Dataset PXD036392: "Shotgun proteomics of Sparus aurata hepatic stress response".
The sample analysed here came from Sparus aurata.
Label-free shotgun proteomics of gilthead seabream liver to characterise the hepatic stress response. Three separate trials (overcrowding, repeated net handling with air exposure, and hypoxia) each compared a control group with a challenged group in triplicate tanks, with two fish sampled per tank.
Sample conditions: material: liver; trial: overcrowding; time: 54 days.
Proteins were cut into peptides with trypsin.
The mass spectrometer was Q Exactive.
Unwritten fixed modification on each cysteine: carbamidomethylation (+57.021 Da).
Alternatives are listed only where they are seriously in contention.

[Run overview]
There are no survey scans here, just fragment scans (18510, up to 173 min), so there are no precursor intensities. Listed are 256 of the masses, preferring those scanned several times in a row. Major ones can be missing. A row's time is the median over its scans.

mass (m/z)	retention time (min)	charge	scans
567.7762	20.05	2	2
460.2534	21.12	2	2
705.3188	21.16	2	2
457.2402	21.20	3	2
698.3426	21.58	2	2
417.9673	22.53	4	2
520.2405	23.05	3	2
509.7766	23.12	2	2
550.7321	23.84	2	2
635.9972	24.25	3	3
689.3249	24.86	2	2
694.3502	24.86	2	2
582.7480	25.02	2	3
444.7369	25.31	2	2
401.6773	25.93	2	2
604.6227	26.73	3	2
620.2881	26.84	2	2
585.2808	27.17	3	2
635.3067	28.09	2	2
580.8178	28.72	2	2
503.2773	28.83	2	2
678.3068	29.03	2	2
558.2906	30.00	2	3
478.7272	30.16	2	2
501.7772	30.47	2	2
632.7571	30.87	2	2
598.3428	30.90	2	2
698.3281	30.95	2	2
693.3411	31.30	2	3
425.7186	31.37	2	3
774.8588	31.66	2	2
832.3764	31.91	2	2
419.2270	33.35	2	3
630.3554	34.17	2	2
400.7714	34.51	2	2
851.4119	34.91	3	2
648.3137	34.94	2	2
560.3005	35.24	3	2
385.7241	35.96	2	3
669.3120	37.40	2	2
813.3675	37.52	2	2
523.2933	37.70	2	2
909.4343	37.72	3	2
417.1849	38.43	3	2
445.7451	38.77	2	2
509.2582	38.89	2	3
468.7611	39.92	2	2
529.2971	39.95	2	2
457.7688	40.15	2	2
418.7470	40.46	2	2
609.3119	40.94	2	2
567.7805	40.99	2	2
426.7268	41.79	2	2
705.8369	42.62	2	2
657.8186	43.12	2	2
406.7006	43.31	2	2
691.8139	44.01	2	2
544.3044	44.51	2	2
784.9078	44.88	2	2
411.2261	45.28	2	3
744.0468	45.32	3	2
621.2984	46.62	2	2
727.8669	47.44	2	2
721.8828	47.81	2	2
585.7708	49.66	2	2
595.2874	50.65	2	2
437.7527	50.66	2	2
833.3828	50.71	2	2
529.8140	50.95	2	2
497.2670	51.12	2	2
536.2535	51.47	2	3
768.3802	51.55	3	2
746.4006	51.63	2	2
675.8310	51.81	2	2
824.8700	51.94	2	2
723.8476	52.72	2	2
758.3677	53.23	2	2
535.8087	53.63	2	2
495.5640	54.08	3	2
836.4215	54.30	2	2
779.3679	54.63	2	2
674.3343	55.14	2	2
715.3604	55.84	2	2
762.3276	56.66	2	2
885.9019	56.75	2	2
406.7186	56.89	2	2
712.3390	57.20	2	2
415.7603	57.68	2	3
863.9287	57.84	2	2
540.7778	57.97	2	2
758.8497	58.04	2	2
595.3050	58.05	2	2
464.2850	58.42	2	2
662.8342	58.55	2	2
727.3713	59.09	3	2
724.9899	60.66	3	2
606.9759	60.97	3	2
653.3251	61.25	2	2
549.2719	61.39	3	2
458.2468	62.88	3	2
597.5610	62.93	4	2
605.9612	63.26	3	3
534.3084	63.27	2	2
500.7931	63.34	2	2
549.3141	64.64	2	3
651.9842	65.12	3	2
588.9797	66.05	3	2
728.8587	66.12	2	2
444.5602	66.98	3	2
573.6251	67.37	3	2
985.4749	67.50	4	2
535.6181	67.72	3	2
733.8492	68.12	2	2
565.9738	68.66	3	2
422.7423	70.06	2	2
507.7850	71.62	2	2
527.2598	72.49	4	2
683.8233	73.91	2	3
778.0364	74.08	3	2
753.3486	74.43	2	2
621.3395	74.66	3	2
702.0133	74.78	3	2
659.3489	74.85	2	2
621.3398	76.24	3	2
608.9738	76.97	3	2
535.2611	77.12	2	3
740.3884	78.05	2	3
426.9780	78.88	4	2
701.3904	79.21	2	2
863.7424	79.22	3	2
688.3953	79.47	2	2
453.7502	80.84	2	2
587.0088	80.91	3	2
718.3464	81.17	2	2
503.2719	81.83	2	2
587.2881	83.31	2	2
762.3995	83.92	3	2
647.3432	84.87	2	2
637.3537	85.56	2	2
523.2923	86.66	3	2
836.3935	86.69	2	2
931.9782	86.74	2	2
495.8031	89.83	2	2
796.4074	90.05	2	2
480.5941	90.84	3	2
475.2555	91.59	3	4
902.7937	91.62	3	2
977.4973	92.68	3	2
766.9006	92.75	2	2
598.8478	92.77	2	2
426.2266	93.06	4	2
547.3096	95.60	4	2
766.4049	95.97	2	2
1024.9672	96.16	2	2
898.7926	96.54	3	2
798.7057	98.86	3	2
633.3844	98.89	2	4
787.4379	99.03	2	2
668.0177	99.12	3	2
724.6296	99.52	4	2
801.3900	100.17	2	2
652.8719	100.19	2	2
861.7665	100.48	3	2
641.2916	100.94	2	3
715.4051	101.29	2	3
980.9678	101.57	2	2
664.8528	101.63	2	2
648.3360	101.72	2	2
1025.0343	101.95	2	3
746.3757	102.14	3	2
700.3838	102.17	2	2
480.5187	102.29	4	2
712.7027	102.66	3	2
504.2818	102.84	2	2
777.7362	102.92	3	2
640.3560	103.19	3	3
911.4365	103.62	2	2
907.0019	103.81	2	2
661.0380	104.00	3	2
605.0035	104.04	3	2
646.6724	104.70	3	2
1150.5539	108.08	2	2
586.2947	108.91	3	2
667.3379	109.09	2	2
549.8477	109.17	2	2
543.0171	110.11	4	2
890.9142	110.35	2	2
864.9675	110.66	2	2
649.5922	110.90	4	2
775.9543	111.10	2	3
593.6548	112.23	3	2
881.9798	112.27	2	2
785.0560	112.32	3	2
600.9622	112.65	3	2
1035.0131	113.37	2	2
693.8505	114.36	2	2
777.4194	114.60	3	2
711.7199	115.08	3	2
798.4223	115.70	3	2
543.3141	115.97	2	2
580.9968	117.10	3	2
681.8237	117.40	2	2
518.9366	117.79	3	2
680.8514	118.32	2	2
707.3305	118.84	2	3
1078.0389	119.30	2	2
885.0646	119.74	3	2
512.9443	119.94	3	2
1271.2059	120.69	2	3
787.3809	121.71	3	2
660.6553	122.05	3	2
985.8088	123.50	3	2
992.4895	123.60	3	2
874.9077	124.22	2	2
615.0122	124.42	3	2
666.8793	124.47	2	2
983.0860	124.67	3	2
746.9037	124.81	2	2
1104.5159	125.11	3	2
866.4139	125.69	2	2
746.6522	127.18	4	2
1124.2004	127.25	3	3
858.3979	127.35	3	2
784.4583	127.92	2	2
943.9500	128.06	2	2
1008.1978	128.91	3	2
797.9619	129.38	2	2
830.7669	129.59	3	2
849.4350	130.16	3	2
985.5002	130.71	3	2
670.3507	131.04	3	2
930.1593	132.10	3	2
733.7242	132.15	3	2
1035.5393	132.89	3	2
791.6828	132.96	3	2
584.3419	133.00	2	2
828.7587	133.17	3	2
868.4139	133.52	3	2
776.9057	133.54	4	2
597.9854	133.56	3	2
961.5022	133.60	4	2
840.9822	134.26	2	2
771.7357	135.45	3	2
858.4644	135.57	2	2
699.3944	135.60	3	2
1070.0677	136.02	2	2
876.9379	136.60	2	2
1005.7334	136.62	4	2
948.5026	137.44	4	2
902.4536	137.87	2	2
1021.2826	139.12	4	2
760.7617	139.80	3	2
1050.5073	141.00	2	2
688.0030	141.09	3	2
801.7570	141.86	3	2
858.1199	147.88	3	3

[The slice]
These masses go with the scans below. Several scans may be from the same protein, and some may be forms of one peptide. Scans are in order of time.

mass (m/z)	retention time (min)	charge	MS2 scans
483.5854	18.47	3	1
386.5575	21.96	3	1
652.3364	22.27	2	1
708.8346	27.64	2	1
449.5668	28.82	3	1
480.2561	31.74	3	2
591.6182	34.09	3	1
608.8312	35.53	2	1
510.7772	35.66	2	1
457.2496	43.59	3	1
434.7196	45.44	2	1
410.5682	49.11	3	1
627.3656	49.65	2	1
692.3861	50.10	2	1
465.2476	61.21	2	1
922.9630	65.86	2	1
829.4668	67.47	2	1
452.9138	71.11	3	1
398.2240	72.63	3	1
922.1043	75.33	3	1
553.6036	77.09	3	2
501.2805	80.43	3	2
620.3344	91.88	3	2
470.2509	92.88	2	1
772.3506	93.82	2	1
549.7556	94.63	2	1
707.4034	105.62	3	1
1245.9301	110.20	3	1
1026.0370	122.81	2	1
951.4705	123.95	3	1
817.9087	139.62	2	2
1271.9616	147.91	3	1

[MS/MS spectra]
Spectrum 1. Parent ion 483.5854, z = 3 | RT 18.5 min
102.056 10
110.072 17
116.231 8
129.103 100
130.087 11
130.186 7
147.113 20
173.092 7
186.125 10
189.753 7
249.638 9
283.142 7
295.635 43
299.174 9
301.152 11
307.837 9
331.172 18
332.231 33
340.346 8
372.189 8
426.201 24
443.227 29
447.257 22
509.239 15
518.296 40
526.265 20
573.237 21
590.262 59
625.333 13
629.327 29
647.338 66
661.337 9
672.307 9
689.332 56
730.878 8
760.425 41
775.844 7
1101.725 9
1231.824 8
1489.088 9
Top hit: KAENM[Oxidation]VIEAN[Deamidated]GKK, probability 99%
Source protein: Hydroxy-delta-5-steroid dehydrogenase, 3 beta- and steroid delta-isomerase (HSD3B7, A0A671Y9V7)
Fragment ions:
* 102.056 = immonium E
* 129.103 = y1-H2O
* 130.087 = y1-NH3
* 147.113 = y1
* 186.125 = int(GK)
* 295.635 = b5++
* 301.152 = int(N[Deamidated]GK)
* 332.231 = y3
* 372.189 = int(AN[Deamidated]GK)
* 426.201 = b4-NH3
* 443.227 = b4
* 447.257 = y4
* 518.296 = y5
* 526.265 = b5-CH4SO
* 573.237 = b5-NH3
* 590.262 = b5
* 625.333 = b6-CH4SO
* 629.327 = y6-H2O
* 647.338 = y6
* 661.337 = a6
* 672.307 = b6-NH3
* 689.332 = b6
* 760.425 = y7

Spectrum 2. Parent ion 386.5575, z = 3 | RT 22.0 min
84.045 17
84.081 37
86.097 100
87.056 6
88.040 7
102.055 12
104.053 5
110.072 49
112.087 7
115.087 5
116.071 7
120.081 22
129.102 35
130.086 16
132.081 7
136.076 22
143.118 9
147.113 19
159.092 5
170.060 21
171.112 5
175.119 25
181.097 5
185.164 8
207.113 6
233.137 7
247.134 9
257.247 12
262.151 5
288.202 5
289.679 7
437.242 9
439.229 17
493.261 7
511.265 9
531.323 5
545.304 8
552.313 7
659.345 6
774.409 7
Top hit: HRAQLIYTR, probability 90%
Source protein: 40S ribosomal protein S25 (RPS25, A0A671V006)
Fragment ions:
* 84.045 = immonium Q-NH3
* 86.097 = immonium L/I
* 110.072 = immonium H
* 112.087 = immonium R-NH3
* 136.076 = immonium Y
* 175.119 = y1
* 247.134 = b4++
* 439.229 = y3
* 493.261 = b4
* 552.313 = y4

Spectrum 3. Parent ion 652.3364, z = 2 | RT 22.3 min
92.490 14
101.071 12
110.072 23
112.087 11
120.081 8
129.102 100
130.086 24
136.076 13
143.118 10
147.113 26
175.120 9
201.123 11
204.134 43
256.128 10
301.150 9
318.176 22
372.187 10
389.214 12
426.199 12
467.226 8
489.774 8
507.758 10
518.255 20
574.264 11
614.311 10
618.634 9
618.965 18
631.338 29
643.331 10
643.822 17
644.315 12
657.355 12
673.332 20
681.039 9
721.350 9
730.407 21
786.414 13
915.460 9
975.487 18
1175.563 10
Top hit: KAENMVIEANGK, probability 99%
Source protein: Hydroxy-delta-5-steroid dehydrogenase, 3 beta- and steroid delta-isomerase (HSD3B7, A0A671Y9V7)
Fragment ions:
* 129.102 = y1-H2O
* 130.086 = y1-NH3
* 147.113 = y1
* 204.134 = y2
* 301.150 = y3-NH3
* 318.176 = y3
* 372.187 = y4-NH3
* 389.214 = y4
* 426.199 = b4-NH3
* 518.255 = y5
* 574.264 = b5
* 614.311 = y6-NH3
* 631.338 = y6
* 643.331 = precursor-H2O++
* 643.822 = precursor-NH3++
* 673.332 = b6
* 730.407 = y7
* 786.414 = b7
* 915.460 = b8
* 975.487 = y9
* 1175.563 = y11

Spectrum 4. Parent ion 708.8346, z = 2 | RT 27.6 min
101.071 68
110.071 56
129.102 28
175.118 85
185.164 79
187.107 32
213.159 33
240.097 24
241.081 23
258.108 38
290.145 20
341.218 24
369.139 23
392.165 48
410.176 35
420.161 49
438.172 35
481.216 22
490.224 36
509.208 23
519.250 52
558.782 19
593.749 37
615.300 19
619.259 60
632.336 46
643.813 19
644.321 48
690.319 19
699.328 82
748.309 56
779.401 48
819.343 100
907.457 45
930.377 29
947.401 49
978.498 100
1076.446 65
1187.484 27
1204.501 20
Top hit: VLQEQAEEAEDR, probability 99%
Source protein: Tropomyosin alpha-3 chain-like (LOC115581997, A0A671UX99)
Fragment ions:
* 101.071 = immonium Q
* 175.118 = y1
* 185.164 = a2
* 213.159 = b2
* 240.097 = int(QE-H2O)
* 258.108 = int(QE)
* 290.145 = y2
* 341.218 = b3
* 410.176 = y7++
* 490.224 = y4
* 593.749 = y10-H2O++
* 748.309 = y6
* 819.343 = y7
* 930.377 = y8-NH3
* 947.401 = y8
* 1076.446 = y9
* 1187.484 = y10-NH3
* 1204.501 = y10

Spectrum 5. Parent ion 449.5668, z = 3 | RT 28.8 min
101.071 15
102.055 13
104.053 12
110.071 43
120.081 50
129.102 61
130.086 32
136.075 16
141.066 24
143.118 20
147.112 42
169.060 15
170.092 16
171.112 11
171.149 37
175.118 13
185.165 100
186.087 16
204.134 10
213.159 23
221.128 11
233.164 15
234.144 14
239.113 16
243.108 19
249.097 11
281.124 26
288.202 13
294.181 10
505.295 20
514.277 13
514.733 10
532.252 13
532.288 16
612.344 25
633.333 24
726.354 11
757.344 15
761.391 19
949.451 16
Top hit: IVANGMQTHTFK, probability 99%
Source protein: Galectin (LOC115574269, A0A671VTX0)
Fragment ions:
* 101.071 = immonium Q
* 104.053 = immonium M
* 110.071 = immonium H
* 120.081 = immonium F
* 129.102 = y1-H2O
* 130.086 = y1-NH3
* 143.118 = int(VA-CO)
* 147.112 = y1
* 171.112 = int(VA)
* 185.165 = a2
* 186.087 = int(AN)
* 213.159 = b2
* 239.113 = int(TH)
* 243.108 = int(ANG)
* 294.181 = y2
* 514.277 = y4-H2O
* 532.252 = y9++
* 532.288 = y4
* 633.333 = y5
* 761.391 = y6
* 949.451 = y8

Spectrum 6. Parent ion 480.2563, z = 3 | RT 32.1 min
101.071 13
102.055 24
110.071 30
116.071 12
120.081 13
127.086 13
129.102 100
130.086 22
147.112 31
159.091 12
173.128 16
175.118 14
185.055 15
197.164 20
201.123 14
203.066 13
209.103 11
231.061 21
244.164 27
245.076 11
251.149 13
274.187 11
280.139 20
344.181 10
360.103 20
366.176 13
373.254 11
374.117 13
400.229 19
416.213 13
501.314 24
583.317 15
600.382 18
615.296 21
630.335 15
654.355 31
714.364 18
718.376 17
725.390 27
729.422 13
Top hit: KLDEEVAAAHLDK, probability 90%
Source protein: adenosylhomocysteinase (AHCY, A0A671UQ44)
Fragment ions:
* 102.055 = immonium E
* 110.071 = immonium H
* 129.102 = y1-H2O
* 130.086 = y1-NH3
* 147.112 = y1
* 280.139 = int(AAH)
* 366.176 = int(HLD)
* 374.117 = int(DEE)
* 583.317 = y5
* 615.296 = b5
* 654.355 = y6
* 714.364 = b6
* 725.390 = y7

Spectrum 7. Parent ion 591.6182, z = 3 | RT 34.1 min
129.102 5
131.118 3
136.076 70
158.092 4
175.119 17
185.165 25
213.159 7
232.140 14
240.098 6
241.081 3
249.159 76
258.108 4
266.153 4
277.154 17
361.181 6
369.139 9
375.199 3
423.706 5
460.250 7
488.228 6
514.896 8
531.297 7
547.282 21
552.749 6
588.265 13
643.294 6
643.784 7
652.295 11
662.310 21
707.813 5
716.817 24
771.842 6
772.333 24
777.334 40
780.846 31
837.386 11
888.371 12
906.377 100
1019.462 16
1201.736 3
Relative to scan 4, the neutral mass is about 356.18 Da heavier. Shared peaks include that scan's b2 and y1. Moved by the same mass, divided by the ion's charge: that scan's y7++ to 588.265 (y10++ here).
Top hit: VLQEQAEEAEDRAER, probability 99%
Source protein: Tropomyosin alpha-3 chain-like (LOC115581997, A0A671UX99)
Fragment ions:
* 158.092 = y1-NH3
* 175.119 = y1
* 185.165 = a2
* 213.159 = b2
* 266.153 = y4++
* 375.199 = y3
* 423.706 = y7++
* 488.228 = y8++
* 531.297 = y4
* 552.749 = y9++
* 588.265 = y10++
* 643.294 = y11-H2O++
* 643.784 = y11-NH3++
* 652.295 = y11++
* 707.813 = y12-H2O++
* 716.817 = y12++
* 771.842 = y13-H2O++
* 772.333 = y13-NH3++
* 780.846 = y13++
* 837.386 = y14++
Probable second peptide in the scan: YLEDDSVEGR, charge 2, m/z 591.77; its peaks: y2 232.140, b2 277.154, y3 361.181, y4 460.250, y5 547.282, y6 662.310, y7 777.334, y8 906.377, y9 1019.462

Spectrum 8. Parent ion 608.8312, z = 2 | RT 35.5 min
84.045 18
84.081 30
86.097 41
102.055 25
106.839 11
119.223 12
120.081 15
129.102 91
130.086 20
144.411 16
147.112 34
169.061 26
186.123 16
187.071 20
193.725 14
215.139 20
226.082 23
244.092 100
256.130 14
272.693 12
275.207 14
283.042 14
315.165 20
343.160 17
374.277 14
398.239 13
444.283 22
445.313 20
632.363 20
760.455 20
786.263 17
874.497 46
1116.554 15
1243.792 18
Top hit: [Acetyl]-SGGVNSIDAVKK, probability 99%
Source protein: Tropomyosin alpha-3 chain-like (LOC115581997, A0A671UX99)
Fragment ions:
* 84.081 = immonium K-NH3
* 86.097 = immonium L/I
* 102.055 = a1
* 129.102 = y1-H2O
* 130.086 = y1-NH3
* 147.112 = y1
* 169.061 = b2-H2O
* 187.071 = b2
* 226.082 = b3-H2O
* 244.092 = b3
* 275.207 = y2
* 315.165 = a4
* 343.160 = b4
* 374.277 = y3
* 445.313 = y4
* 760.455 = y7
* 874.497 = y8

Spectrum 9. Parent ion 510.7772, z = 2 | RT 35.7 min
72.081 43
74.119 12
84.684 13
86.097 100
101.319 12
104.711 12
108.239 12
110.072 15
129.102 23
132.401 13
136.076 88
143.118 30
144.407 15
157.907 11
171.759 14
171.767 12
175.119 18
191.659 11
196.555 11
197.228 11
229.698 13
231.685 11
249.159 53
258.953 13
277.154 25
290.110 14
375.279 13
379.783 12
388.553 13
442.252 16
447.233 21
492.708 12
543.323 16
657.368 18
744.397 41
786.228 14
Top hit: LYSGGPIASR, probability 90%
Source protein: Proproteinase E-like (LOC115591486, A0A671WL09)
Fragment ions:
* 86.097 = immonium L/I
* 136.076 = immonium Y
* 175.119 = y1
* 249.159 = a2
* 277.154 = b2
* 543.323 = y5
* 657.368 = y7
* 744.397 = y8

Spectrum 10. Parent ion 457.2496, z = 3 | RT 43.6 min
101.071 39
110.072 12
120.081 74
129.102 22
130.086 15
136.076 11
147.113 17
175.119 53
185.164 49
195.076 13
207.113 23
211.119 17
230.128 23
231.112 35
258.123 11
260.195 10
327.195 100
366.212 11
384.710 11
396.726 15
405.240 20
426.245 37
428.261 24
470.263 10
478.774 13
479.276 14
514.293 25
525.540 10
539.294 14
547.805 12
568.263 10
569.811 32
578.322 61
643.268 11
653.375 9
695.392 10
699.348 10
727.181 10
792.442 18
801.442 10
Top hit: QFQVVDARPPGR, probability 99%
Source protein: Sulfurtransferase (LOC115586021, A0A671WCE7)
Fragment ions:
* 101.071 = a1
* 120.081 = immonium F
* 175.119 = y1
* 258.123 = b2-H2O
* 327.195 = y6++
* 384.710 = y7++
* 426.245 = y4
* 539.294 = y10-NH3++
* 547.805 = y10++
* 699.348 = b6-H2O

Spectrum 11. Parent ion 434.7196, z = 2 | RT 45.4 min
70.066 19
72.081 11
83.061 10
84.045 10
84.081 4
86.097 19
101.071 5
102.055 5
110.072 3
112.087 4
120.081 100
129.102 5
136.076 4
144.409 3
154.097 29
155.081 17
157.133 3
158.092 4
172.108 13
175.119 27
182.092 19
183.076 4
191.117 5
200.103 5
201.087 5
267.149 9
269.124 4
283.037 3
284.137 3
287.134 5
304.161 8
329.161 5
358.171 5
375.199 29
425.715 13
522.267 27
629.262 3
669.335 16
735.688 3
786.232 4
Top hit: QAFFAER, probability 99%
Source protein: Annexin (ANXA4, A0A671WMU2)
Fragment ions:
* 84.045 = immonium E-H2O
* 101.071 = a1
* 102.055 = immonium E
* 112.087 = immonium R-NH3
* 120.081 = immonium F
* 158.092 = y1-NH3
* 172.108 = a2
* 175.119 = y1
* 182.092 = b2-H2O
* 183.076 = b2-NH3
* 200.103 = b2
* 201.087 = int(AE)
* 287.134 = y2-NH3
* 304.161 = y2
* 329.161 = b3-H2O
* 358.171 = y3-NH3
* 375.199 = y3
* 425.715 = precursor-H2O++
* 522.267 = y4
* 669.335 = y5

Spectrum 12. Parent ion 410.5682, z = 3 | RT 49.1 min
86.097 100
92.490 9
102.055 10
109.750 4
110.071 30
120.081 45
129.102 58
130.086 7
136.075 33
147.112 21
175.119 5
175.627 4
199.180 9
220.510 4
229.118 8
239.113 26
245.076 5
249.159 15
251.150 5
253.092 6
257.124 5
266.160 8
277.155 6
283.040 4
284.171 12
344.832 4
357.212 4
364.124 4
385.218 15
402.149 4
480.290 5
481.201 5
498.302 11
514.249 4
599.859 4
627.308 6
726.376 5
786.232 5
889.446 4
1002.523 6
Top hit: VKLDEFITHK, probability 99%
Source protein: Alcohol dehydrogenase 1-like (LOC115566408, A0A671WYC0)
Fragment ions:
* 86.097 = immonium L/I
* 102.055 = immonium E
* 110.071 = immonium H
* 120.081 = immonium F
* 129.102 = y1-H2O
* 130.086 = y1-NH3
* 147.112 = y1
* 229.118 = int(LD)
* 239.113 = int(TH)
* 245.076 = int(DE)
* 266.160 = y2-H2O
* 284.171 = y2
* 357.212 = int(KLD)
* 385.218 = y3
* 480.290 = y4-H2O
* 498.302 = y4
* 889.446 = y7
* 1002.523 = y8

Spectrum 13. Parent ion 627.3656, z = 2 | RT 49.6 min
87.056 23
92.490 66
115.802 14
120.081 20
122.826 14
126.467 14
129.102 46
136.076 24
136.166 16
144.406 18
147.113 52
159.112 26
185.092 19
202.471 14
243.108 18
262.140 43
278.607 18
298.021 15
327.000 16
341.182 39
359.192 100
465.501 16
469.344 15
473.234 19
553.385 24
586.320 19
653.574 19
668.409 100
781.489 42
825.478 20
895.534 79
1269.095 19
Top hit: RIIAVDINPDK, probability 99%
Source protein: Alcohol dehydrogenase 1-like (LOC115566408, A0A671WYC0)
Fragment ions:
* 87.056 = immonium N
* 129.102 = y1-H2O
* 147.113 = y1
* 262.140 = y2
* 341.182 = y3-H2O
* 359.192 = y3
* 473.234 = y4
* 553.385 = b5
* 586.320 = y5
* 668.409 = b6
* 781.489 = b7
* 895.534 = b8

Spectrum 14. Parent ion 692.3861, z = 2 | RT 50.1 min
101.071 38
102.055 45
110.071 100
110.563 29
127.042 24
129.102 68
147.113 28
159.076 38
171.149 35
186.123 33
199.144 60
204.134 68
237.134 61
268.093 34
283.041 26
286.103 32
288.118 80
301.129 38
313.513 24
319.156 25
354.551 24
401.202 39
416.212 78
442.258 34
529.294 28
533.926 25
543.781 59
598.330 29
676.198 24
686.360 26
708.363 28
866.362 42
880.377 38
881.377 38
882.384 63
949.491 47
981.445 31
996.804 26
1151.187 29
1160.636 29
Top hit: VVVHYVGTLPDGK, probability 99%
Source protein: peptidylprolyl isomerase (fkbp1aa, A0A671VVH3)
Fragment ions:
* 110.071 = immonium H
* 129.102 = y1-H2O
* 147.113 = y1
* 171.149 = a2
* 186.123 = y2-H2O
* 199.144 = b2
* 204.134 = y2
* 319.156 = y3
* 416.212 = y4
* 529.294 = y5
* 543.781 = y10++
* 598.330 = b5
* 949.491 = y9

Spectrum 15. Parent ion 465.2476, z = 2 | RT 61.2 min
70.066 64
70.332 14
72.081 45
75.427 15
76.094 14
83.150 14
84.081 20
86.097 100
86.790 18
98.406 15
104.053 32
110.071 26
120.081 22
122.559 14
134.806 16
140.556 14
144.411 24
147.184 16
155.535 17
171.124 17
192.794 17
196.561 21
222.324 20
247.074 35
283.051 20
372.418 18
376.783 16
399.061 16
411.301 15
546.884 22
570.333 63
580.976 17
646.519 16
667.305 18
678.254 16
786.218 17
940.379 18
Top hit: MDLPINAR, probability 90%
Source protein: Amine oxidase (AOC3, A0A671UNM2)
Fragment ions:
* 70.066 = immonium P
* 86.097 = immonium L/I
* 104.053 = immonium M
* 247.074 = b2
* 570.333 = y5
* 667.305 = b6-NH3

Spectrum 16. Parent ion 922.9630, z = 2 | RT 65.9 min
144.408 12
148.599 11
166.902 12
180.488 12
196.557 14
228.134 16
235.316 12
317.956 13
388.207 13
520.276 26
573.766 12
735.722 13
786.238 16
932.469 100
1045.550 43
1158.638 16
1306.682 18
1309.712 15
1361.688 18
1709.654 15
Top hit: VQQESDLIGPEGGSLTSK, probability 60%; other, probability 40%
Source protein: Ankyrin-1 (ANK1, A0A671V1A1), if the peptide is right
Fragment ions:
* 228.134 = b2
* 932.469 = y10
* 1045.550 = y11
* 1158.638 = y12

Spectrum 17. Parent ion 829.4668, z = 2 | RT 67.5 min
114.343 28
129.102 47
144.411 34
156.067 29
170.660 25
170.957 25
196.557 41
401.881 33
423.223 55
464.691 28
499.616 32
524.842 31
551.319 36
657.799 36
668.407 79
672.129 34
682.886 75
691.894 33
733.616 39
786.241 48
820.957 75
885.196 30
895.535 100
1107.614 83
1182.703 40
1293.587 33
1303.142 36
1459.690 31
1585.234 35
Against scan 13, this peptide measures about 404.20 Da heavier. The peaks in common include that scan's b6 and b8. Moved by the same mass: scan 13's y1 to 551.319 (y4 here).
Top hit: RIIAVDINPDKFEK, probability 90%
Source protein: Alcohol dehydrogenase 1-like (LOC115566408, A0A671WYC0)
Fragment ions:
* 129.102 = y1-H2O
* 423.223 = y3
* 551.319 = y4
* 668.407 = b6
* 682.886 = b12-H2O++
* 691.894 = b12++
* 820.957 = precursor-NH3++
* 895.535 = b8
* 1107.614 = b10

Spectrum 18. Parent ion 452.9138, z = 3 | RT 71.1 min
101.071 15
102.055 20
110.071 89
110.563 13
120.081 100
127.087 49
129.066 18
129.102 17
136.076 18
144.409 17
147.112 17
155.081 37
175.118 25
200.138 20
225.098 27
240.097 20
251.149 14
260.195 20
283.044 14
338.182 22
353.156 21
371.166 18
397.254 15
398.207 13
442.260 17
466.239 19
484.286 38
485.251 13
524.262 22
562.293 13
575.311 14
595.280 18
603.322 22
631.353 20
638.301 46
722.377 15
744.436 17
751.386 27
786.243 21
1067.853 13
Top hit: QQNLELFSHLK, probability 99%
Source protein: Uncharacterized protein (LOC115574503, A0A671X3S2)
Fragment ions:
* 101.071 = a1
* 102.055 = immonium E
* 110.071 = immonium H
* 120.081 = immonium F
* 129.102 = y1-H2O
* 147.112 = y1
* 225.098 = int(SH)
* 240.097 = b2-NH3
* 251.149 = int(HL)
* 260.195 = y2
* 338.182 = int(SHL)
* 353.156 = b3-H2O
* 371.166 = b3
* 397.254 = y3
* 466.239 = b4-H2O
* 484.286 = y4
* 485.251 = int(LFSH)
* 595.280 = b5-H2O
* 631.353 = y5
* 744.436 = y6

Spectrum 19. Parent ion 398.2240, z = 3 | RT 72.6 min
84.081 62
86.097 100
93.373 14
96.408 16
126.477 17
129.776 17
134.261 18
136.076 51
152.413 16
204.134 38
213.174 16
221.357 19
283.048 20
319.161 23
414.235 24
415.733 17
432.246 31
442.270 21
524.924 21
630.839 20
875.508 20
Top hit: KADVLAYLDGK, probability 90%
Source protein: Amine oxidase (AOC3, A0A671UNM2)
Fragment ions:
* 84.081 = immonium K-NH3
* 86.097 = immonium L/I
* 136.076 = immonium Y
* 204.134 = y2
* 319.161 = y3
* 414.235 = b4
* 432.246 = y4

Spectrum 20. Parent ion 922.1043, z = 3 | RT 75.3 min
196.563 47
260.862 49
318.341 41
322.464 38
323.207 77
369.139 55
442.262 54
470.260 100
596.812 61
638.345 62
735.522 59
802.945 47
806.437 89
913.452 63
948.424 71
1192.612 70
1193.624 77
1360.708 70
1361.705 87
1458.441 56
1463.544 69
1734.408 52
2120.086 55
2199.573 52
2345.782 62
Top hit: AQENWESTEEVTPAPTSTPAPAPPKE, probability 60%; other, probability 40%
Source protein: ubiquitinyl hydrolase 1 (USP9X, A0A671XWB2), if the peptide is right
Fragment ions:
* 323.207 = int(PPK)
* 470.260 = y4
* 596.812 = y12++
* 638.345 = y6
* 806.437 = y8
* 1192.612 = y12
* 1193.624 = y12 iso1
* 1360.708 = y14
* 1361.705 = y14 iso1

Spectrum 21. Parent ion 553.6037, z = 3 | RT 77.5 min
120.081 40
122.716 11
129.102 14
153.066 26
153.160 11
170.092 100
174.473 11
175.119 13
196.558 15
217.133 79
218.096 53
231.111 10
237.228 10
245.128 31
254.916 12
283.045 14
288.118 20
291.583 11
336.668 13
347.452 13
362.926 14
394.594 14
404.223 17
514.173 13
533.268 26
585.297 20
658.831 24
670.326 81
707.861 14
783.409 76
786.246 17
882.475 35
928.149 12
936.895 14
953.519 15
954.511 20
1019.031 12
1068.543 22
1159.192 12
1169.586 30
Top hit: NMPFTDAVIHETQR, probability 99%
Source protein: Uncharacterized protein (LOC115574503, A0A671X3S2)
Fragment ions:
* 120.081 = immonium F
* 175.119 = y1
* 217.133 = int(PF-CO)
* 218.096 = a2
* 245.128 = int(PF)
* 288.118 = int(TDA)
* 404.223 = y3
* 533.268 = y4
* 585.297 = y10++
* 658.831 = y11++
* 670.326 = y5
* 783.409 = y6
* 882.475 = y7
* 953.519 = y8
* 1068.543 = y9
* 1169.586 = y10

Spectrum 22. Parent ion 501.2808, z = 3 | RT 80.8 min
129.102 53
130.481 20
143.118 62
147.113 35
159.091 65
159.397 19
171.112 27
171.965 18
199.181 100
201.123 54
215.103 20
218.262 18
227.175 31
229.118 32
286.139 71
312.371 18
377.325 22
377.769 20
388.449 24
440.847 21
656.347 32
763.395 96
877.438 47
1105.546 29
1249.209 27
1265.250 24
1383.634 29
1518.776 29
Top hit: IIAVDINPDKFEK, probability 90%
Source protein: Alcohol dehydrogenase 1-like (LOC115566408, A0A671WYC0)
Fragment ions:
* 129.102 = y1-H2O
* 147.113 = y1
* 199.181 = a2
* 227.175 = b2
* 286.139 = int(AVD)
* 763.395 = y6
* 877.438 = y7
* 1105.546 = y9

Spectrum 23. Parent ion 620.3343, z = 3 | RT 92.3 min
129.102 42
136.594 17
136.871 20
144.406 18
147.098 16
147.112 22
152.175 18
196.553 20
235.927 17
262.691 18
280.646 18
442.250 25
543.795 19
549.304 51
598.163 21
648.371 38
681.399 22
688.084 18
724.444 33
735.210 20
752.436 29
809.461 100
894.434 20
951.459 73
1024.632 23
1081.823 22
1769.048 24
Top hit: LNRLPSAGVGDMVMATVK, probability 90%
Source protein: Large ribosomal subunit protein uL14 (RPL23, A0A671UMH9)
Fragment ions:
* 129.102 = y1-H2O
* 147.112 = y1
* 549.304 = y5
* 648.371 = y6
* 681.399 = b6
* 724.444 = a7
* 752.436 = b7
* 809.461 = b8
* 894.434 = y8
* 951.459 = y9

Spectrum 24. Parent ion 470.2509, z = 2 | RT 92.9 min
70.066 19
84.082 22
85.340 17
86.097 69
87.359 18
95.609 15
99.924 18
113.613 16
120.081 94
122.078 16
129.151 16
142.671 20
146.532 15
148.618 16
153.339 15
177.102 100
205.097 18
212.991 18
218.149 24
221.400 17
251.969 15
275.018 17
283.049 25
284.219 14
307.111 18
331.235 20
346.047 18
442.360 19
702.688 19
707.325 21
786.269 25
Top hit: GFADAFLAK, probability 90%
Source protein: Uncharacterized protein (LOC115574503, A0A671X3S2)
Fragment ions:
* 84.082 = immonium K-NH3
* 86.097 = immonium L/I
* 120.081 = immonium F
* 177.102 = a2
* 205.097 = b2
* 218.149 = y2
* 331.235 = y3

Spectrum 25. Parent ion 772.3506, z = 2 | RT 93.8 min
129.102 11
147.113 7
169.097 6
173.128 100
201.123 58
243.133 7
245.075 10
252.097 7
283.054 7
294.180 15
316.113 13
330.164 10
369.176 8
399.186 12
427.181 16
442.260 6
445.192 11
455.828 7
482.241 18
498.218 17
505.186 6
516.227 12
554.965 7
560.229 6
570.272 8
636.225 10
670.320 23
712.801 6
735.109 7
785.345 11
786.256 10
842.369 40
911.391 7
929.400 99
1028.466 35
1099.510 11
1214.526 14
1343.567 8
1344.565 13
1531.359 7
Top hit: SLEDAVSGDTSGMFK, probability 99%
Source protein: Annexin (ANXA4, A0A671WMU2)
Fragment ions:
* 129.102 = y1-H2O
* 147.113 = y1
* 173.128 = a2
* 201.123 = b2
* 243.133 = int(LE)
* 245.075 = int(ED)
* 294.180 = y2
* 316.113 = int(EDA)
* 330.164 = b3
* 427.181 = b4-H2O
* 445.192 = b4
* 482.241 = y4
* 498.218 = b5-H2O
* 516.227 = b5
* 670.320 = y6
* 785.345 = y7
* 842.369 = y8
* 911.391 = y9-H2O
* 929.400 = y9
* 1028.466 = y10
* 1099.510 = y11
* 1214.526 = y12
* 1343.567 = y13
* 1344.565 = y13 iso1

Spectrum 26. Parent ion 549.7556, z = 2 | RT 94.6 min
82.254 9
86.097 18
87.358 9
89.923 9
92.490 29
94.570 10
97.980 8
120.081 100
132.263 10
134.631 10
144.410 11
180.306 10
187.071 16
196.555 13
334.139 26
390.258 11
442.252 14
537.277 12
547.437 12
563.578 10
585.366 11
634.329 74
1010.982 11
Top hit: DAFMPFSAGR, probability 90%
Source protein: Uncharacterized protein (LOC115574503, A0A671X3S2)
Fragment ions:
* 120.081 = immonium F
* 187.071 = b2
* 334.139 = b3
* 537.277 = y5
* 634.329 = y6

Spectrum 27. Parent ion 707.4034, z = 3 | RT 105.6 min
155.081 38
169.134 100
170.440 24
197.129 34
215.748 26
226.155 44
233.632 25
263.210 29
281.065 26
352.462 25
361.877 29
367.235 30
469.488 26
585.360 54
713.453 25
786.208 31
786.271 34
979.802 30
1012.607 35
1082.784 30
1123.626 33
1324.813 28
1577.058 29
Top hit: IGPVLDSNALQAEVKPVLEK, probability 60%; other, probability 40%
Source protein: Protein phosphatase 2, regulatory subunit A, beta b (PPP2R1B, A0A671WJ40), if the peptide is right
Fragment ions:
* 367.235 = b4
* 585.360 = y5
* 713.453 = y6
* 1012.607 = y9
* 1123.626 = y10-NH3

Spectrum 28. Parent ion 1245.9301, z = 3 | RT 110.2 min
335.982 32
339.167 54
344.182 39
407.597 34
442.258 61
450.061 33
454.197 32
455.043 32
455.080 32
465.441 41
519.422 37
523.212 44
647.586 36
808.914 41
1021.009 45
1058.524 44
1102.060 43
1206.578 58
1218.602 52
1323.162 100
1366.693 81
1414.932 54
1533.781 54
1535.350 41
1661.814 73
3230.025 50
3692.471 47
Top hit: EVQDSENTTSPLMTSGGQVIELNVTEQEDSELKK, probability 60%; other, probability 40%
Source protein: Acetylserotonin O-methyltransferase-like (ASMTL, A0A671Y722), if the peptide is right
Fragment ions:
* 339.167 = b3-H2O
* 454.197 = b4-H2O
* 1021.009 = y18-H2O++
* 1058.524 = y19++
* 1102.060 = y20++
* 1206.578 = y10
* 1323.162 = y24++
* 1366.693 = y25++
* 1661.814 = y14

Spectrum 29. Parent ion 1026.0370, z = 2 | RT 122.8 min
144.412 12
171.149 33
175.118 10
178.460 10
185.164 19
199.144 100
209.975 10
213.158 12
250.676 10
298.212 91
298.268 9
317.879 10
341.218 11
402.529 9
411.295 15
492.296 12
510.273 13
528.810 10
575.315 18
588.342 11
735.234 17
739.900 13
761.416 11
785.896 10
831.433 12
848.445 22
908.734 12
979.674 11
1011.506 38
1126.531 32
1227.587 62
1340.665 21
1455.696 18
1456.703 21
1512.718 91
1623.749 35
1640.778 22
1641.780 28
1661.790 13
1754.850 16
Top hit: VVVIQGDITDYSSVLEASR, probability 99%
Source protein: Hydroxy-delta-5-steroid dehydrogenase, 3 beta- and steroid delta-isomerase (HSD3B7, A0A671Y9V7)
Fragment ions:
* 171.149 = a2
* 175.118 = y1
* 185.164 = int(VI-CO)
* 199.144 = b2
* 213.158 = int(VI)
* 298.212 = b3
* 341.218 = int(VIQ)
* 411.295 = b4
* 575.315 = y5
* 761.416 = y7
* 848.445 = y8
* 1011.506 = y9
* 1126.531 = y10
* 1227.587 = y11
* 1340.665 = y12
* 1455.696 = y13
* 1456.703 = y13 iso1
* 1512.718 = y14
* 1623.749 = y15-NH3
* 1640.778 = y15
* 1641.780 = y15 iso1

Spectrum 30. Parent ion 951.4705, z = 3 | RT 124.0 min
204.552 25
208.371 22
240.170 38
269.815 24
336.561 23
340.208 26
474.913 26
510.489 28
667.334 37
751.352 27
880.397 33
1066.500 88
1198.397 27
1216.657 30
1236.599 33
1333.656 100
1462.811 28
Top hit: VSGELFAQAPVQEYPGISVETVSDSSR, probability 60%; other, probability 40%
Source protein: Adaptin ear-binding coat-associated protein 1 (necap1, A0A671XCC8), if the peptide is right
Fragment ions:
* 667.334 = y13++
* 751.352 = y7
* 880.397 = y8
* 1066.500 = y10
* 1236.599 = y12
* 1333.656 = y13

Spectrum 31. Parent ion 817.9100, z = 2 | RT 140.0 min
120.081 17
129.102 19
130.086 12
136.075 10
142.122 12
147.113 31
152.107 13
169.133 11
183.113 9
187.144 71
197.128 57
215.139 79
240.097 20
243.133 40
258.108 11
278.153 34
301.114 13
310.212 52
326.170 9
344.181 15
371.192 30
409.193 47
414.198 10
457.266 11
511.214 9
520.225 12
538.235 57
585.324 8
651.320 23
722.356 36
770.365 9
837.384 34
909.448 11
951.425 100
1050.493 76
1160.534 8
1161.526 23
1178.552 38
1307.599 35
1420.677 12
Top hit: LTLEQVNDAIEMMK, probability 99%
Source protein: Alcohol dehydrogenase 1-like (LOC115566408, A0A671WYC0)
Fragment ions:
* 129.102 = y1-H2O
* 130.086 = y1-NH3
* 147.113 = y1
* 187.144 = a2
* 197.128 = b2-H2O
* 215.139 = b2
* 240.097 = int(EQ-H2O)
* 243.133 = int(LE)
* 258.108 = int(EQ)
* 278.153 = y2
* 301.114 = int(NDA)
* 310.212 = b3-H2O
* 326.170 = int(TLE-H2O)
* 344.181 = int(TLE)
* 371.192 = int(LEQ)
* 409.193 = y3
* 414.198 = int(NDAI)
* 457.266 = b4
* 520.225 = y4-H2O
* 538.235 = y4
* 585.324 = b5
* 651.320 = y5
* 722.356 = y6
* 837.384 = y7
* 951.425 = y8
* 1050.493 = y9
* 1160.534 = y10-H2O
* 1161.526 = y10-NH3
* 1178.552 = y10
* 1307.599 = y11
* 1420.677 = y12

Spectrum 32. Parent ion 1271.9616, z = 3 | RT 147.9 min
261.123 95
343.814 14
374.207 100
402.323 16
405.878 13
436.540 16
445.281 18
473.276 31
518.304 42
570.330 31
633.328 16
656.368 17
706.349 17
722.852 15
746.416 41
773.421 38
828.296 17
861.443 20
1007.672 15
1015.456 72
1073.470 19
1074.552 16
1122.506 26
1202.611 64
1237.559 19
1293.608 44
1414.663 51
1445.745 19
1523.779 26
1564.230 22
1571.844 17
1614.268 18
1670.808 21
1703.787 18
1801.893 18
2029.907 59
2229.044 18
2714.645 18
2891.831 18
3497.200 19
Top hit: TLPYLVSNVIELLDVDPNDQEEDGANVDLDSQRK, probability 90%
Source protein: Proteasome 26S subunit, ATPase 3 (PSMC3, A0A671U207)
Fragment ions:
* 374.207 = int(LPY)
* 473.276 = int(PYLV)
* 518.304 = y4
* 570.330 = b5-H2O
* 633.328 = y5
* 746.416 = y6
* 861.443 = y7
* 1015.456 = y18++
* 1074.552 = y9
* 1122.506 = y20++
* 1202.611 = y11
* 1564.230 = y28++
* 1703.787 = y15
* 2029.907 = y18

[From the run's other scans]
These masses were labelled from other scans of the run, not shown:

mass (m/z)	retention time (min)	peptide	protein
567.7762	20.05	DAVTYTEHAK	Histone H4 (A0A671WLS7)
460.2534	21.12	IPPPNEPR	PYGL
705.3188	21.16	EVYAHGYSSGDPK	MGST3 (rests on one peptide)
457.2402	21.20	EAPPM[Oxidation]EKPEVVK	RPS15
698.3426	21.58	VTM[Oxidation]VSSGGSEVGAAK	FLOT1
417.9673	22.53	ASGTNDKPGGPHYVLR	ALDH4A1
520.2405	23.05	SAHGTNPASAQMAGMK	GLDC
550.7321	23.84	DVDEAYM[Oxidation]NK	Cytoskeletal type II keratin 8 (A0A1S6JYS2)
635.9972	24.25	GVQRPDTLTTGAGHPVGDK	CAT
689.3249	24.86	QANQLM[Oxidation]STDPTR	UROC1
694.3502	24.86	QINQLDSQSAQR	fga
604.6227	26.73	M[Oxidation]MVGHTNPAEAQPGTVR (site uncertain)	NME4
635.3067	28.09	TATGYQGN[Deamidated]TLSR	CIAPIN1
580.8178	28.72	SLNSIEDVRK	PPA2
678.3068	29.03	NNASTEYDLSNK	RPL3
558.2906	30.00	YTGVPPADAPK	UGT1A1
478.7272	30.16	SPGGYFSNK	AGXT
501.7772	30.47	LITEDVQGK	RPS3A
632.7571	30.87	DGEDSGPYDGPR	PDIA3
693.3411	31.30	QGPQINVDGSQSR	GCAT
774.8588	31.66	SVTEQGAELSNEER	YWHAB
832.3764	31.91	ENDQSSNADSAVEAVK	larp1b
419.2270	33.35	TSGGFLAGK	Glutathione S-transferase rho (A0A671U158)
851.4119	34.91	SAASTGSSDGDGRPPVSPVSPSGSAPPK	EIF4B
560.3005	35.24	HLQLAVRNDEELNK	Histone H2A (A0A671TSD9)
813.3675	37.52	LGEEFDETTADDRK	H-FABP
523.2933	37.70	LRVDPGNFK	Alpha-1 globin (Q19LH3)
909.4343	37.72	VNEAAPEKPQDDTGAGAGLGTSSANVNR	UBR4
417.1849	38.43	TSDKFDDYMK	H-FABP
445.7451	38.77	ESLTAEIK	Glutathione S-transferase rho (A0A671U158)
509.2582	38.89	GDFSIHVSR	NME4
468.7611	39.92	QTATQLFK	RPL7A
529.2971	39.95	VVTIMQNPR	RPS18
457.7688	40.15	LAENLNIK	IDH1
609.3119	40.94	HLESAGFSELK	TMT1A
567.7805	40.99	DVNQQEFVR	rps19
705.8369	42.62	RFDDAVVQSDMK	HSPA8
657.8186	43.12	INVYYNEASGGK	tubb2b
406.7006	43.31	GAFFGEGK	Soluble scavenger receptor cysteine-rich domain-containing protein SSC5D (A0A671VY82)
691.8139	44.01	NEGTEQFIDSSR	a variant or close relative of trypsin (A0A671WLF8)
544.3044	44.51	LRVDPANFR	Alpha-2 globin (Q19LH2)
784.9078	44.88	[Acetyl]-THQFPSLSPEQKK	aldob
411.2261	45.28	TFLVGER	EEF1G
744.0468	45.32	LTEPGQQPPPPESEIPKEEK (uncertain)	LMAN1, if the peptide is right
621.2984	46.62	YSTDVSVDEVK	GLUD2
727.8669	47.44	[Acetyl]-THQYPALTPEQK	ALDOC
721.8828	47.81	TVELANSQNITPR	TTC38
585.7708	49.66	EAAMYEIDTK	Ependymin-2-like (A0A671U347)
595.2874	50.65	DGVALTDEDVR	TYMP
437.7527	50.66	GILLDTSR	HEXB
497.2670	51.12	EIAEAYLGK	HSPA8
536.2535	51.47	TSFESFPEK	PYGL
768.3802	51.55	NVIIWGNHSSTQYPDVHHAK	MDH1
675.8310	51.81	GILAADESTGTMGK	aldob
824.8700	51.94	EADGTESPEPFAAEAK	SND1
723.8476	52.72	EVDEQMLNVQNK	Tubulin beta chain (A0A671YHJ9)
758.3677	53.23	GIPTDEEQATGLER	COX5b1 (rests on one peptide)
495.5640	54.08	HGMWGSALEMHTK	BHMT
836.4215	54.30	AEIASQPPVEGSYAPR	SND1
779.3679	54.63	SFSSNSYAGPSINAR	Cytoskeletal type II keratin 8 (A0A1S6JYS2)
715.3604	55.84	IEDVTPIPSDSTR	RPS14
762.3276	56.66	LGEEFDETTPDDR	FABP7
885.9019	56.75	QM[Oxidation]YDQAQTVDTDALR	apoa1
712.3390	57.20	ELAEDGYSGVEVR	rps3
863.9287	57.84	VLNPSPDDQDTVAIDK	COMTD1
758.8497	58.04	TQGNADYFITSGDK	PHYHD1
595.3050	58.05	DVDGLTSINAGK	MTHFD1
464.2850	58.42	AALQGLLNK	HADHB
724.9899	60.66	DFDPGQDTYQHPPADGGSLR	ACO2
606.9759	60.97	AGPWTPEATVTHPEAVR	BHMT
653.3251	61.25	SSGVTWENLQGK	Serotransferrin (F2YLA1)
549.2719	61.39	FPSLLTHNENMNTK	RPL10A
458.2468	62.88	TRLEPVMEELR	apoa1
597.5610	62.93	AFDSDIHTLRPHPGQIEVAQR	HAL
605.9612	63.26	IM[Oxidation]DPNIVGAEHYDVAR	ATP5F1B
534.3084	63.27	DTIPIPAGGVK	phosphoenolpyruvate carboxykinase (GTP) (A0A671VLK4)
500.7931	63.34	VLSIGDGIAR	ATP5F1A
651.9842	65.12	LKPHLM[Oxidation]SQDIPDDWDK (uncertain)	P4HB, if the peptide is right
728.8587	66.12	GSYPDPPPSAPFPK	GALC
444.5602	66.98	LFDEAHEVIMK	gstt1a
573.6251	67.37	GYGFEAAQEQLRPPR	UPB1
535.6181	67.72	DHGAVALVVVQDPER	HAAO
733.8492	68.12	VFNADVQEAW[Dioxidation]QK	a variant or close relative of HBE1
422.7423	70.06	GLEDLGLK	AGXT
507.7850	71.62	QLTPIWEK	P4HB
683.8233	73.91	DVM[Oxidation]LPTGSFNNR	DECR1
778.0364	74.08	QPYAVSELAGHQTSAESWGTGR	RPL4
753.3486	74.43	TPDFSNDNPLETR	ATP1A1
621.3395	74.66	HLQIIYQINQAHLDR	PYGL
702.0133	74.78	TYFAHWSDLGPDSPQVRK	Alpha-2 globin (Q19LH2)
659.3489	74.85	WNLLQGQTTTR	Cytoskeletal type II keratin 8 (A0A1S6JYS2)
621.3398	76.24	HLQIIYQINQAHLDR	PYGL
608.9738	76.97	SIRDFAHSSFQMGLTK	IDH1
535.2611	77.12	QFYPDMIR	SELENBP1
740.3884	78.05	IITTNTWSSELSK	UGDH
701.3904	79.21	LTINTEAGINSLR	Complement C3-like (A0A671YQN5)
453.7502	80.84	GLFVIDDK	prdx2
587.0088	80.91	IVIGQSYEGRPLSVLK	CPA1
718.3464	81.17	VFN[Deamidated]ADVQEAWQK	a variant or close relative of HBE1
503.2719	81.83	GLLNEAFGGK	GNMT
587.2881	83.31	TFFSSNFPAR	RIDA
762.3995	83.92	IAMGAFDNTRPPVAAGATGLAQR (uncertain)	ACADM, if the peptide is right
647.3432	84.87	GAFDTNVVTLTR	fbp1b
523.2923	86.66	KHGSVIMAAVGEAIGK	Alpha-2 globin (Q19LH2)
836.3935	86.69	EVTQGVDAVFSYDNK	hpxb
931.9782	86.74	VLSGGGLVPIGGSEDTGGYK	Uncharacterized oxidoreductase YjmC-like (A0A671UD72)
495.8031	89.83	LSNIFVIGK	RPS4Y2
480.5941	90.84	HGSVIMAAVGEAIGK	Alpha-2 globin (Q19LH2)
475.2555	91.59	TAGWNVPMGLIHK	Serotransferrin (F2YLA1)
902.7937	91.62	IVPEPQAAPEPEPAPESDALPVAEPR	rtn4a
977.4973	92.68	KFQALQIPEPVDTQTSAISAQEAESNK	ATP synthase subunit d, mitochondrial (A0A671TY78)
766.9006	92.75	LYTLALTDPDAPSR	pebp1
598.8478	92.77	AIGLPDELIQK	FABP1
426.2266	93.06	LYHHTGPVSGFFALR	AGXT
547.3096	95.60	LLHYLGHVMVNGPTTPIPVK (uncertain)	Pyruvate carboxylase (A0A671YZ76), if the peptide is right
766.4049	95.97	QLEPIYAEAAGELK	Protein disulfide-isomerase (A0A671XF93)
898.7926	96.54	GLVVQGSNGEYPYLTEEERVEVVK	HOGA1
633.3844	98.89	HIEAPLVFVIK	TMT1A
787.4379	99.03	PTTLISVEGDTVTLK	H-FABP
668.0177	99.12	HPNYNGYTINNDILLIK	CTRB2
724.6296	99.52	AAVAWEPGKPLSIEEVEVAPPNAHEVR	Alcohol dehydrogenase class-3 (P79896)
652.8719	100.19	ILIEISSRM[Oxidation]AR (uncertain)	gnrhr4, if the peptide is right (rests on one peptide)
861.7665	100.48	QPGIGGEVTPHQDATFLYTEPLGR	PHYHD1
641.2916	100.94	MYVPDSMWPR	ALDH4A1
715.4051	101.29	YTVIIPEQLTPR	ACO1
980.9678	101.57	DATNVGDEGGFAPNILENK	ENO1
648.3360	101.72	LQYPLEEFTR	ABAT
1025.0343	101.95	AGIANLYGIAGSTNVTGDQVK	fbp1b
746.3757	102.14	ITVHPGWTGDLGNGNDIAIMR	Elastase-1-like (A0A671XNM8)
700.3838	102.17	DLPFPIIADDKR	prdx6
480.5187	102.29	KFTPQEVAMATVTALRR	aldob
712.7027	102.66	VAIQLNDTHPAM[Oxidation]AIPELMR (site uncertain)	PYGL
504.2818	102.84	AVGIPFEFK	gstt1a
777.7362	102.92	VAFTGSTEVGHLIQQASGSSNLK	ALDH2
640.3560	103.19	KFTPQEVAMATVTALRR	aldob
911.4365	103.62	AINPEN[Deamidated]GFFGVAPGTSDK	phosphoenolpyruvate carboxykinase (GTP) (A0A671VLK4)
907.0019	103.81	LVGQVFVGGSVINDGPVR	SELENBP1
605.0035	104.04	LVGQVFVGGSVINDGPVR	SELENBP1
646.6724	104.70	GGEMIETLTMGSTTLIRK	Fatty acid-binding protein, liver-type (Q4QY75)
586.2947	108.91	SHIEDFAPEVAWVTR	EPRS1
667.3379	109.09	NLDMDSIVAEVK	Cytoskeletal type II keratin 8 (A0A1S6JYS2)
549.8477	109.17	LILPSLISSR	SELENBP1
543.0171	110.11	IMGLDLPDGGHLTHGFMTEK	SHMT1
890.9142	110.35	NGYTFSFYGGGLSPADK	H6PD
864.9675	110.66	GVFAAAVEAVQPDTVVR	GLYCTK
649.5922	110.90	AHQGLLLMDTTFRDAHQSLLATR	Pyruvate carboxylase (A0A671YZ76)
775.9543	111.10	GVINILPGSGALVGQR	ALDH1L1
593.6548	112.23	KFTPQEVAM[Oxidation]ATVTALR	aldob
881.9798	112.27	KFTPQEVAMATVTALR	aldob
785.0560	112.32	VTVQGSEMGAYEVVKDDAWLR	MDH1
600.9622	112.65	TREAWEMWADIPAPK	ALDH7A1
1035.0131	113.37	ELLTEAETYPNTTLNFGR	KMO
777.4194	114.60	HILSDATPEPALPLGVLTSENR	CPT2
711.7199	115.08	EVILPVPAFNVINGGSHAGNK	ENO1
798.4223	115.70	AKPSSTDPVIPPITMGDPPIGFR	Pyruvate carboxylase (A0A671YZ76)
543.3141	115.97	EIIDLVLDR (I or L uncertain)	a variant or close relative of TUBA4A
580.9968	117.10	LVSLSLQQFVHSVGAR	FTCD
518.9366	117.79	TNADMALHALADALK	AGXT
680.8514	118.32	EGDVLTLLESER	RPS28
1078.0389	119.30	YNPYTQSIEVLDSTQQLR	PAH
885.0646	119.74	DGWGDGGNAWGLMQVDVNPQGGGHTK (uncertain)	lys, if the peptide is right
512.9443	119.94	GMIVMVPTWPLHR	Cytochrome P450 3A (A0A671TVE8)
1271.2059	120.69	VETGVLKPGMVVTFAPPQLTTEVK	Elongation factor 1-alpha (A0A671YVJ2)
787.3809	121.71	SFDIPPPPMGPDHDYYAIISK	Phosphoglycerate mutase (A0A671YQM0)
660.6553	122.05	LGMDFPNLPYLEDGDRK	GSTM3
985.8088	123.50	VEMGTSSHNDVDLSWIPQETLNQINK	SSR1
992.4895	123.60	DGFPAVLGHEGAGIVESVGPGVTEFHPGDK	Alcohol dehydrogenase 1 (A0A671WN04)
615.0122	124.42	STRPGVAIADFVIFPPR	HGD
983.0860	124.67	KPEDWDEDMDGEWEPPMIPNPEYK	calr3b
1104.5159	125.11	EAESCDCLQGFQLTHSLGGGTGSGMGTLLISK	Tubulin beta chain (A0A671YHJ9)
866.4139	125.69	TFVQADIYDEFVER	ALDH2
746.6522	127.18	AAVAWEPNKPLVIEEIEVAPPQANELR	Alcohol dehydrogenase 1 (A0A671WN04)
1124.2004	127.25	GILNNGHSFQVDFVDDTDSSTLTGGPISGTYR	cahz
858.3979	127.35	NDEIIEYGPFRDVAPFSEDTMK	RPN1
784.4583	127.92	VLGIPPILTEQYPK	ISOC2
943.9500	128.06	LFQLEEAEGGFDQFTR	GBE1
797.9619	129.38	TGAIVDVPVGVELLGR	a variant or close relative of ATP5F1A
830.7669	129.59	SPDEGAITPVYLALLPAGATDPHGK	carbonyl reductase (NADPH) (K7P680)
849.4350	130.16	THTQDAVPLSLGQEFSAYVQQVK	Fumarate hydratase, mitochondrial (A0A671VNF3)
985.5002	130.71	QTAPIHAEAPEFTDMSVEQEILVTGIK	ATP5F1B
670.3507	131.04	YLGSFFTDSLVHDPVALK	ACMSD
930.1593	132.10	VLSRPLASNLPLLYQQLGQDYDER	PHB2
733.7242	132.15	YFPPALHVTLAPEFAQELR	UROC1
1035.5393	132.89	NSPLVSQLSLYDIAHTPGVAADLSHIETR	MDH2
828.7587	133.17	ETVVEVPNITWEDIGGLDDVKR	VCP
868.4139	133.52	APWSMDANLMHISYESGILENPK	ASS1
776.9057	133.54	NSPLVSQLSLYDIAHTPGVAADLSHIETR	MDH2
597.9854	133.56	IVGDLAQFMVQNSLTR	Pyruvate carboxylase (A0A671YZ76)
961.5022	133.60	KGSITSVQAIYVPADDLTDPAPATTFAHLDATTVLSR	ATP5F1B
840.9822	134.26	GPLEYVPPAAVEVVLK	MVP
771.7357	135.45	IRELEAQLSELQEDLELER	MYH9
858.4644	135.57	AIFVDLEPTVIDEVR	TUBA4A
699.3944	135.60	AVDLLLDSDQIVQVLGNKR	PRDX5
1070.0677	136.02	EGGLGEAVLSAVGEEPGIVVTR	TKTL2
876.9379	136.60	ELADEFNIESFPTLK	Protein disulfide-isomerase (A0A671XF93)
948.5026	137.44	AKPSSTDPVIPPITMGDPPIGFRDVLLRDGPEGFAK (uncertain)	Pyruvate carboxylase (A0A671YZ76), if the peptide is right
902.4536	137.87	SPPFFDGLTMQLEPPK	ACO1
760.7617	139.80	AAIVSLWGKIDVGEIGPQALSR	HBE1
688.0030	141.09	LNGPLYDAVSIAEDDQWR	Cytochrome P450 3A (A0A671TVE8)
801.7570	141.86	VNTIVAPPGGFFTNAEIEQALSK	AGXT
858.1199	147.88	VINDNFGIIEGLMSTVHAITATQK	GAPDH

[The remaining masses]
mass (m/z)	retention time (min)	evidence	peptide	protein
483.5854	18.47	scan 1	KAENM[Oxidation]VIEAN[Deamidated]GKK	HSD3B7
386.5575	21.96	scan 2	HRAQLIYTR	RPS25
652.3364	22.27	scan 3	KAENMVIEANGK	HSD3B7
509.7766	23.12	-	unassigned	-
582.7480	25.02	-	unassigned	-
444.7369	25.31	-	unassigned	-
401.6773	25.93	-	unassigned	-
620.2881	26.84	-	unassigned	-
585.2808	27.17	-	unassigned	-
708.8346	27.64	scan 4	VLQEQAEEAEDR	Tropomyosin alpha-3 chain-like (A0A671UX99)
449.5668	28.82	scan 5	IVANGMQTHTFK	Galectin (A0A671VTX0)
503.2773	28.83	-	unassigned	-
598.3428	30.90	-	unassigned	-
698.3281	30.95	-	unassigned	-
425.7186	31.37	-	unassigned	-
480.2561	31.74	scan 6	KLDEEVAAAHLDK	AHCY
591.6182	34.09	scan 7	VLQEQAEEAEDRAER	Tropomyosin alpha-3 chain-like (A0A671UX99)
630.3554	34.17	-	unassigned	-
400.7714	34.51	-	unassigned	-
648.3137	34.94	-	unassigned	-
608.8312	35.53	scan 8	[Acetyl]-SGGVNSIDAVKK	Tropomyosin alpha-3 chain-like (A0A671UX99)
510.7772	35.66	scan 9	LYSGGPIASR	Proproteinase E-like (A0A671WL09)
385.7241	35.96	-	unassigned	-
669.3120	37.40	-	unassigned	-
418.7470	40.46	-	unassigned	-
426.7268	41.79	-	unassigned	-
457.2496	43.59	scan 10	QFQVVDARPPGR	Sulfurtransferase (A0A671WCE7)
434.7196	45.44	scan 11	QAFFAER	ANXA4
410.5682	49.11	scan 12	VKLDEFITHK	Alcohol dehydrogenase 1-like (A0A671WYC0)
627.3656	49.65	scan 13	RIIAVDINPDK	Alcohol dehydrogenase 1-like (A0A671WYC0)
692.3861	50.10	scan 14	VVVHYVGTLPDGK	fkbp1aa
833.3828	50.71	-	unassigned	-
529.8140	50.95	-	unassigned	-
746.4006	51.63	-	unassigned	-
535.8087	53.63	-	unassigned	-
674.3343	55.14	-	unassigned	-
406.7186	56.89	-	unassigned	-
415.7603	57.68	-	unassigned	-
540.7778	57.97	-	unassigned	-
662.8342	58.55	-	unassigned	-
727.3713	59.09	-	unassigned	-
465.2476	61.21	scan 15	MDLPINAR	AOC3
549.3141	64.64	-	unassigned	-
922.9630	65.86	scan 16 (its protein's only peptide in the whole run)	VQQESDLIGPEGGSLTSK (uncertain)	ANK1, if the peptide is right (rests on one peptide)
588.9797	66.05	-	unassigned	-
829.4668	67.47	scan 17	RIIAVDINPDKFEK	Alcohol dehydrogenase 1-like (A0A671WYC0)
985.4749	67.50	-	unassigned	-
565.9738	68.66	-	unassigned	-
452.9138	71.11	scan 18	QQNLELFSHLK	Uncharacterized protein (A0A671X3S2)
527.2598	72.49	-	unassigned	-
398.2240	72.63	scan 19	KADVLAYLDGK	AOC3
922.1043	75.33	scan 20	AQENWESTEEVTPAPTSTPAPAPPKE (uncertain)	USP9X, if the peptide is right
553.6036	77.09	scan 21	NMPFTDAVIHETQR	Uncharacterized protein (A0A671X3S2)
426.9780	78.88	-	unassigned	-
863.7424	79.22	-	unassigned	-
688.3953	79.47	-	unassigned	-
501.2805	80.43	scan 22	IIAVDINPDKFEK	Alcohol dehydrogenase 1-like (A0A671WYC0)
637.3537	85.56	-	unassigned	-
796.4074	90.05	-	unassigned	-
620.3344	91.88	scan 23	LNRLPSAGVGDMVMATVK	RPL23
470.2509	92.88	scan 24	GFADAFLAK	Uncharacterized protein (A0A671X3S2)
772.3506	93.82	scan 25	SLEDAVSGDTSGMFK	ANXA4
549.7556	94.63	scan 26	DAFMPFSAGR	Uncharacterized protein (A0A671X3S2)
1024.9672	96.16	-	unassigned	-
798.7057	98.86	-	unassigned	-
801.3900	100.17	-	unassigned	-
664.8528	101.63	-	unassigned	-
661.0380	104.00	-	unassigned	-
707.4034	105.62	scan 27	IGPVLDSNALQAEVKPVLEK (uncertain)	PPP2R1B, if the peptide is right
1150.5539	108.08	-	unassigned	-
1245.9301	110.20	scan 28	EVQDSENTTSPLMTSGGQVIELNVTEQEDSELKK (uncertain)	ASMTL, if the peptide is right
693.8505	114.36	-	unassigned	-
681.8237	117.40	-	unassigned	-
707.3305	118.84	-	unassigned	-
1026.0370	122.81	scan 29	VVVIQGDITDYSSVLEASR	HSD3B7
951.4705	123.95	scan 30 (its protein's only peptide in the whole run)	VSGELFAQAPVQEYPGISVETVSDSSR (uncertain)	necap1, if the peptide is right (rests on one peptide)
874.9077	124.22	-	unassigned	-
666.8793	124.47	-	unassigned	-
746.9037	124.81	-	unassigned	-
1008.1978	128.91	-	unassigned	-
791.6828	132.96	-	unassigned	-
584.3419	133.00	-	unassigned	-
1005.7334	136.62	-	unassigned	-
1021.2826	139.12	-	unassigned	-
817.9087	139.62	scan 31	LTLEQVNDAIEMMK	Alcohol dehydrogenase 1-like (A0A671WYC0)
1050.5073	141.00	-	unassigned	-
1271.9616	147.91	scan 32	TLPYLVSNVIELLDVDPNDQEEDGANVDLDSQRK	PSMC3

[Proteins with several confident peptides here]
- Scans 1, 3 and 29: 3 peptides of Hydroxy-delta-5-steroid dehydrogenase, 3 beta- and steroid delta-isomerase (HSD3B7, A0A671Y9V7). These scans cover residues 58-76 and 163-175 of its 366 residues.
- Scans 4, 7 and 8: 3 peptides of Tropomyosin alpha-3 chain-like (LOC115581997, A0A671UX99). These scans cover residues 2-13 and 17-31 of its 249 residues.
- Scans 11 and 25: 2 peptides of Annexin (ANXA4, A0A671WMU2). These scans cover residues 157-171 and 265-271 of its 336 residues.
- Scans 12, 13, 17, 22 and 31: 5 peptides of Alcohol dehydrogenase 1-like (LOC115566408, A0A671WYC0). These scans cover residues 251-264 and 372-395 of its 409 residues.
- Scans 15 and 19: 2 peptides of Amine oxidase (AOC3, A0A671UNM2). These scans cover residues 157-167 and 211-218 of its 811 residues.
- Scans 18, 21, 24 and 26: 4 peptides of Uncharacterized protein (LOC115574503, A0A671X3S2). These scans cover residues 256-266, 276-284, 359-372 and 438-447 of its 507 residues.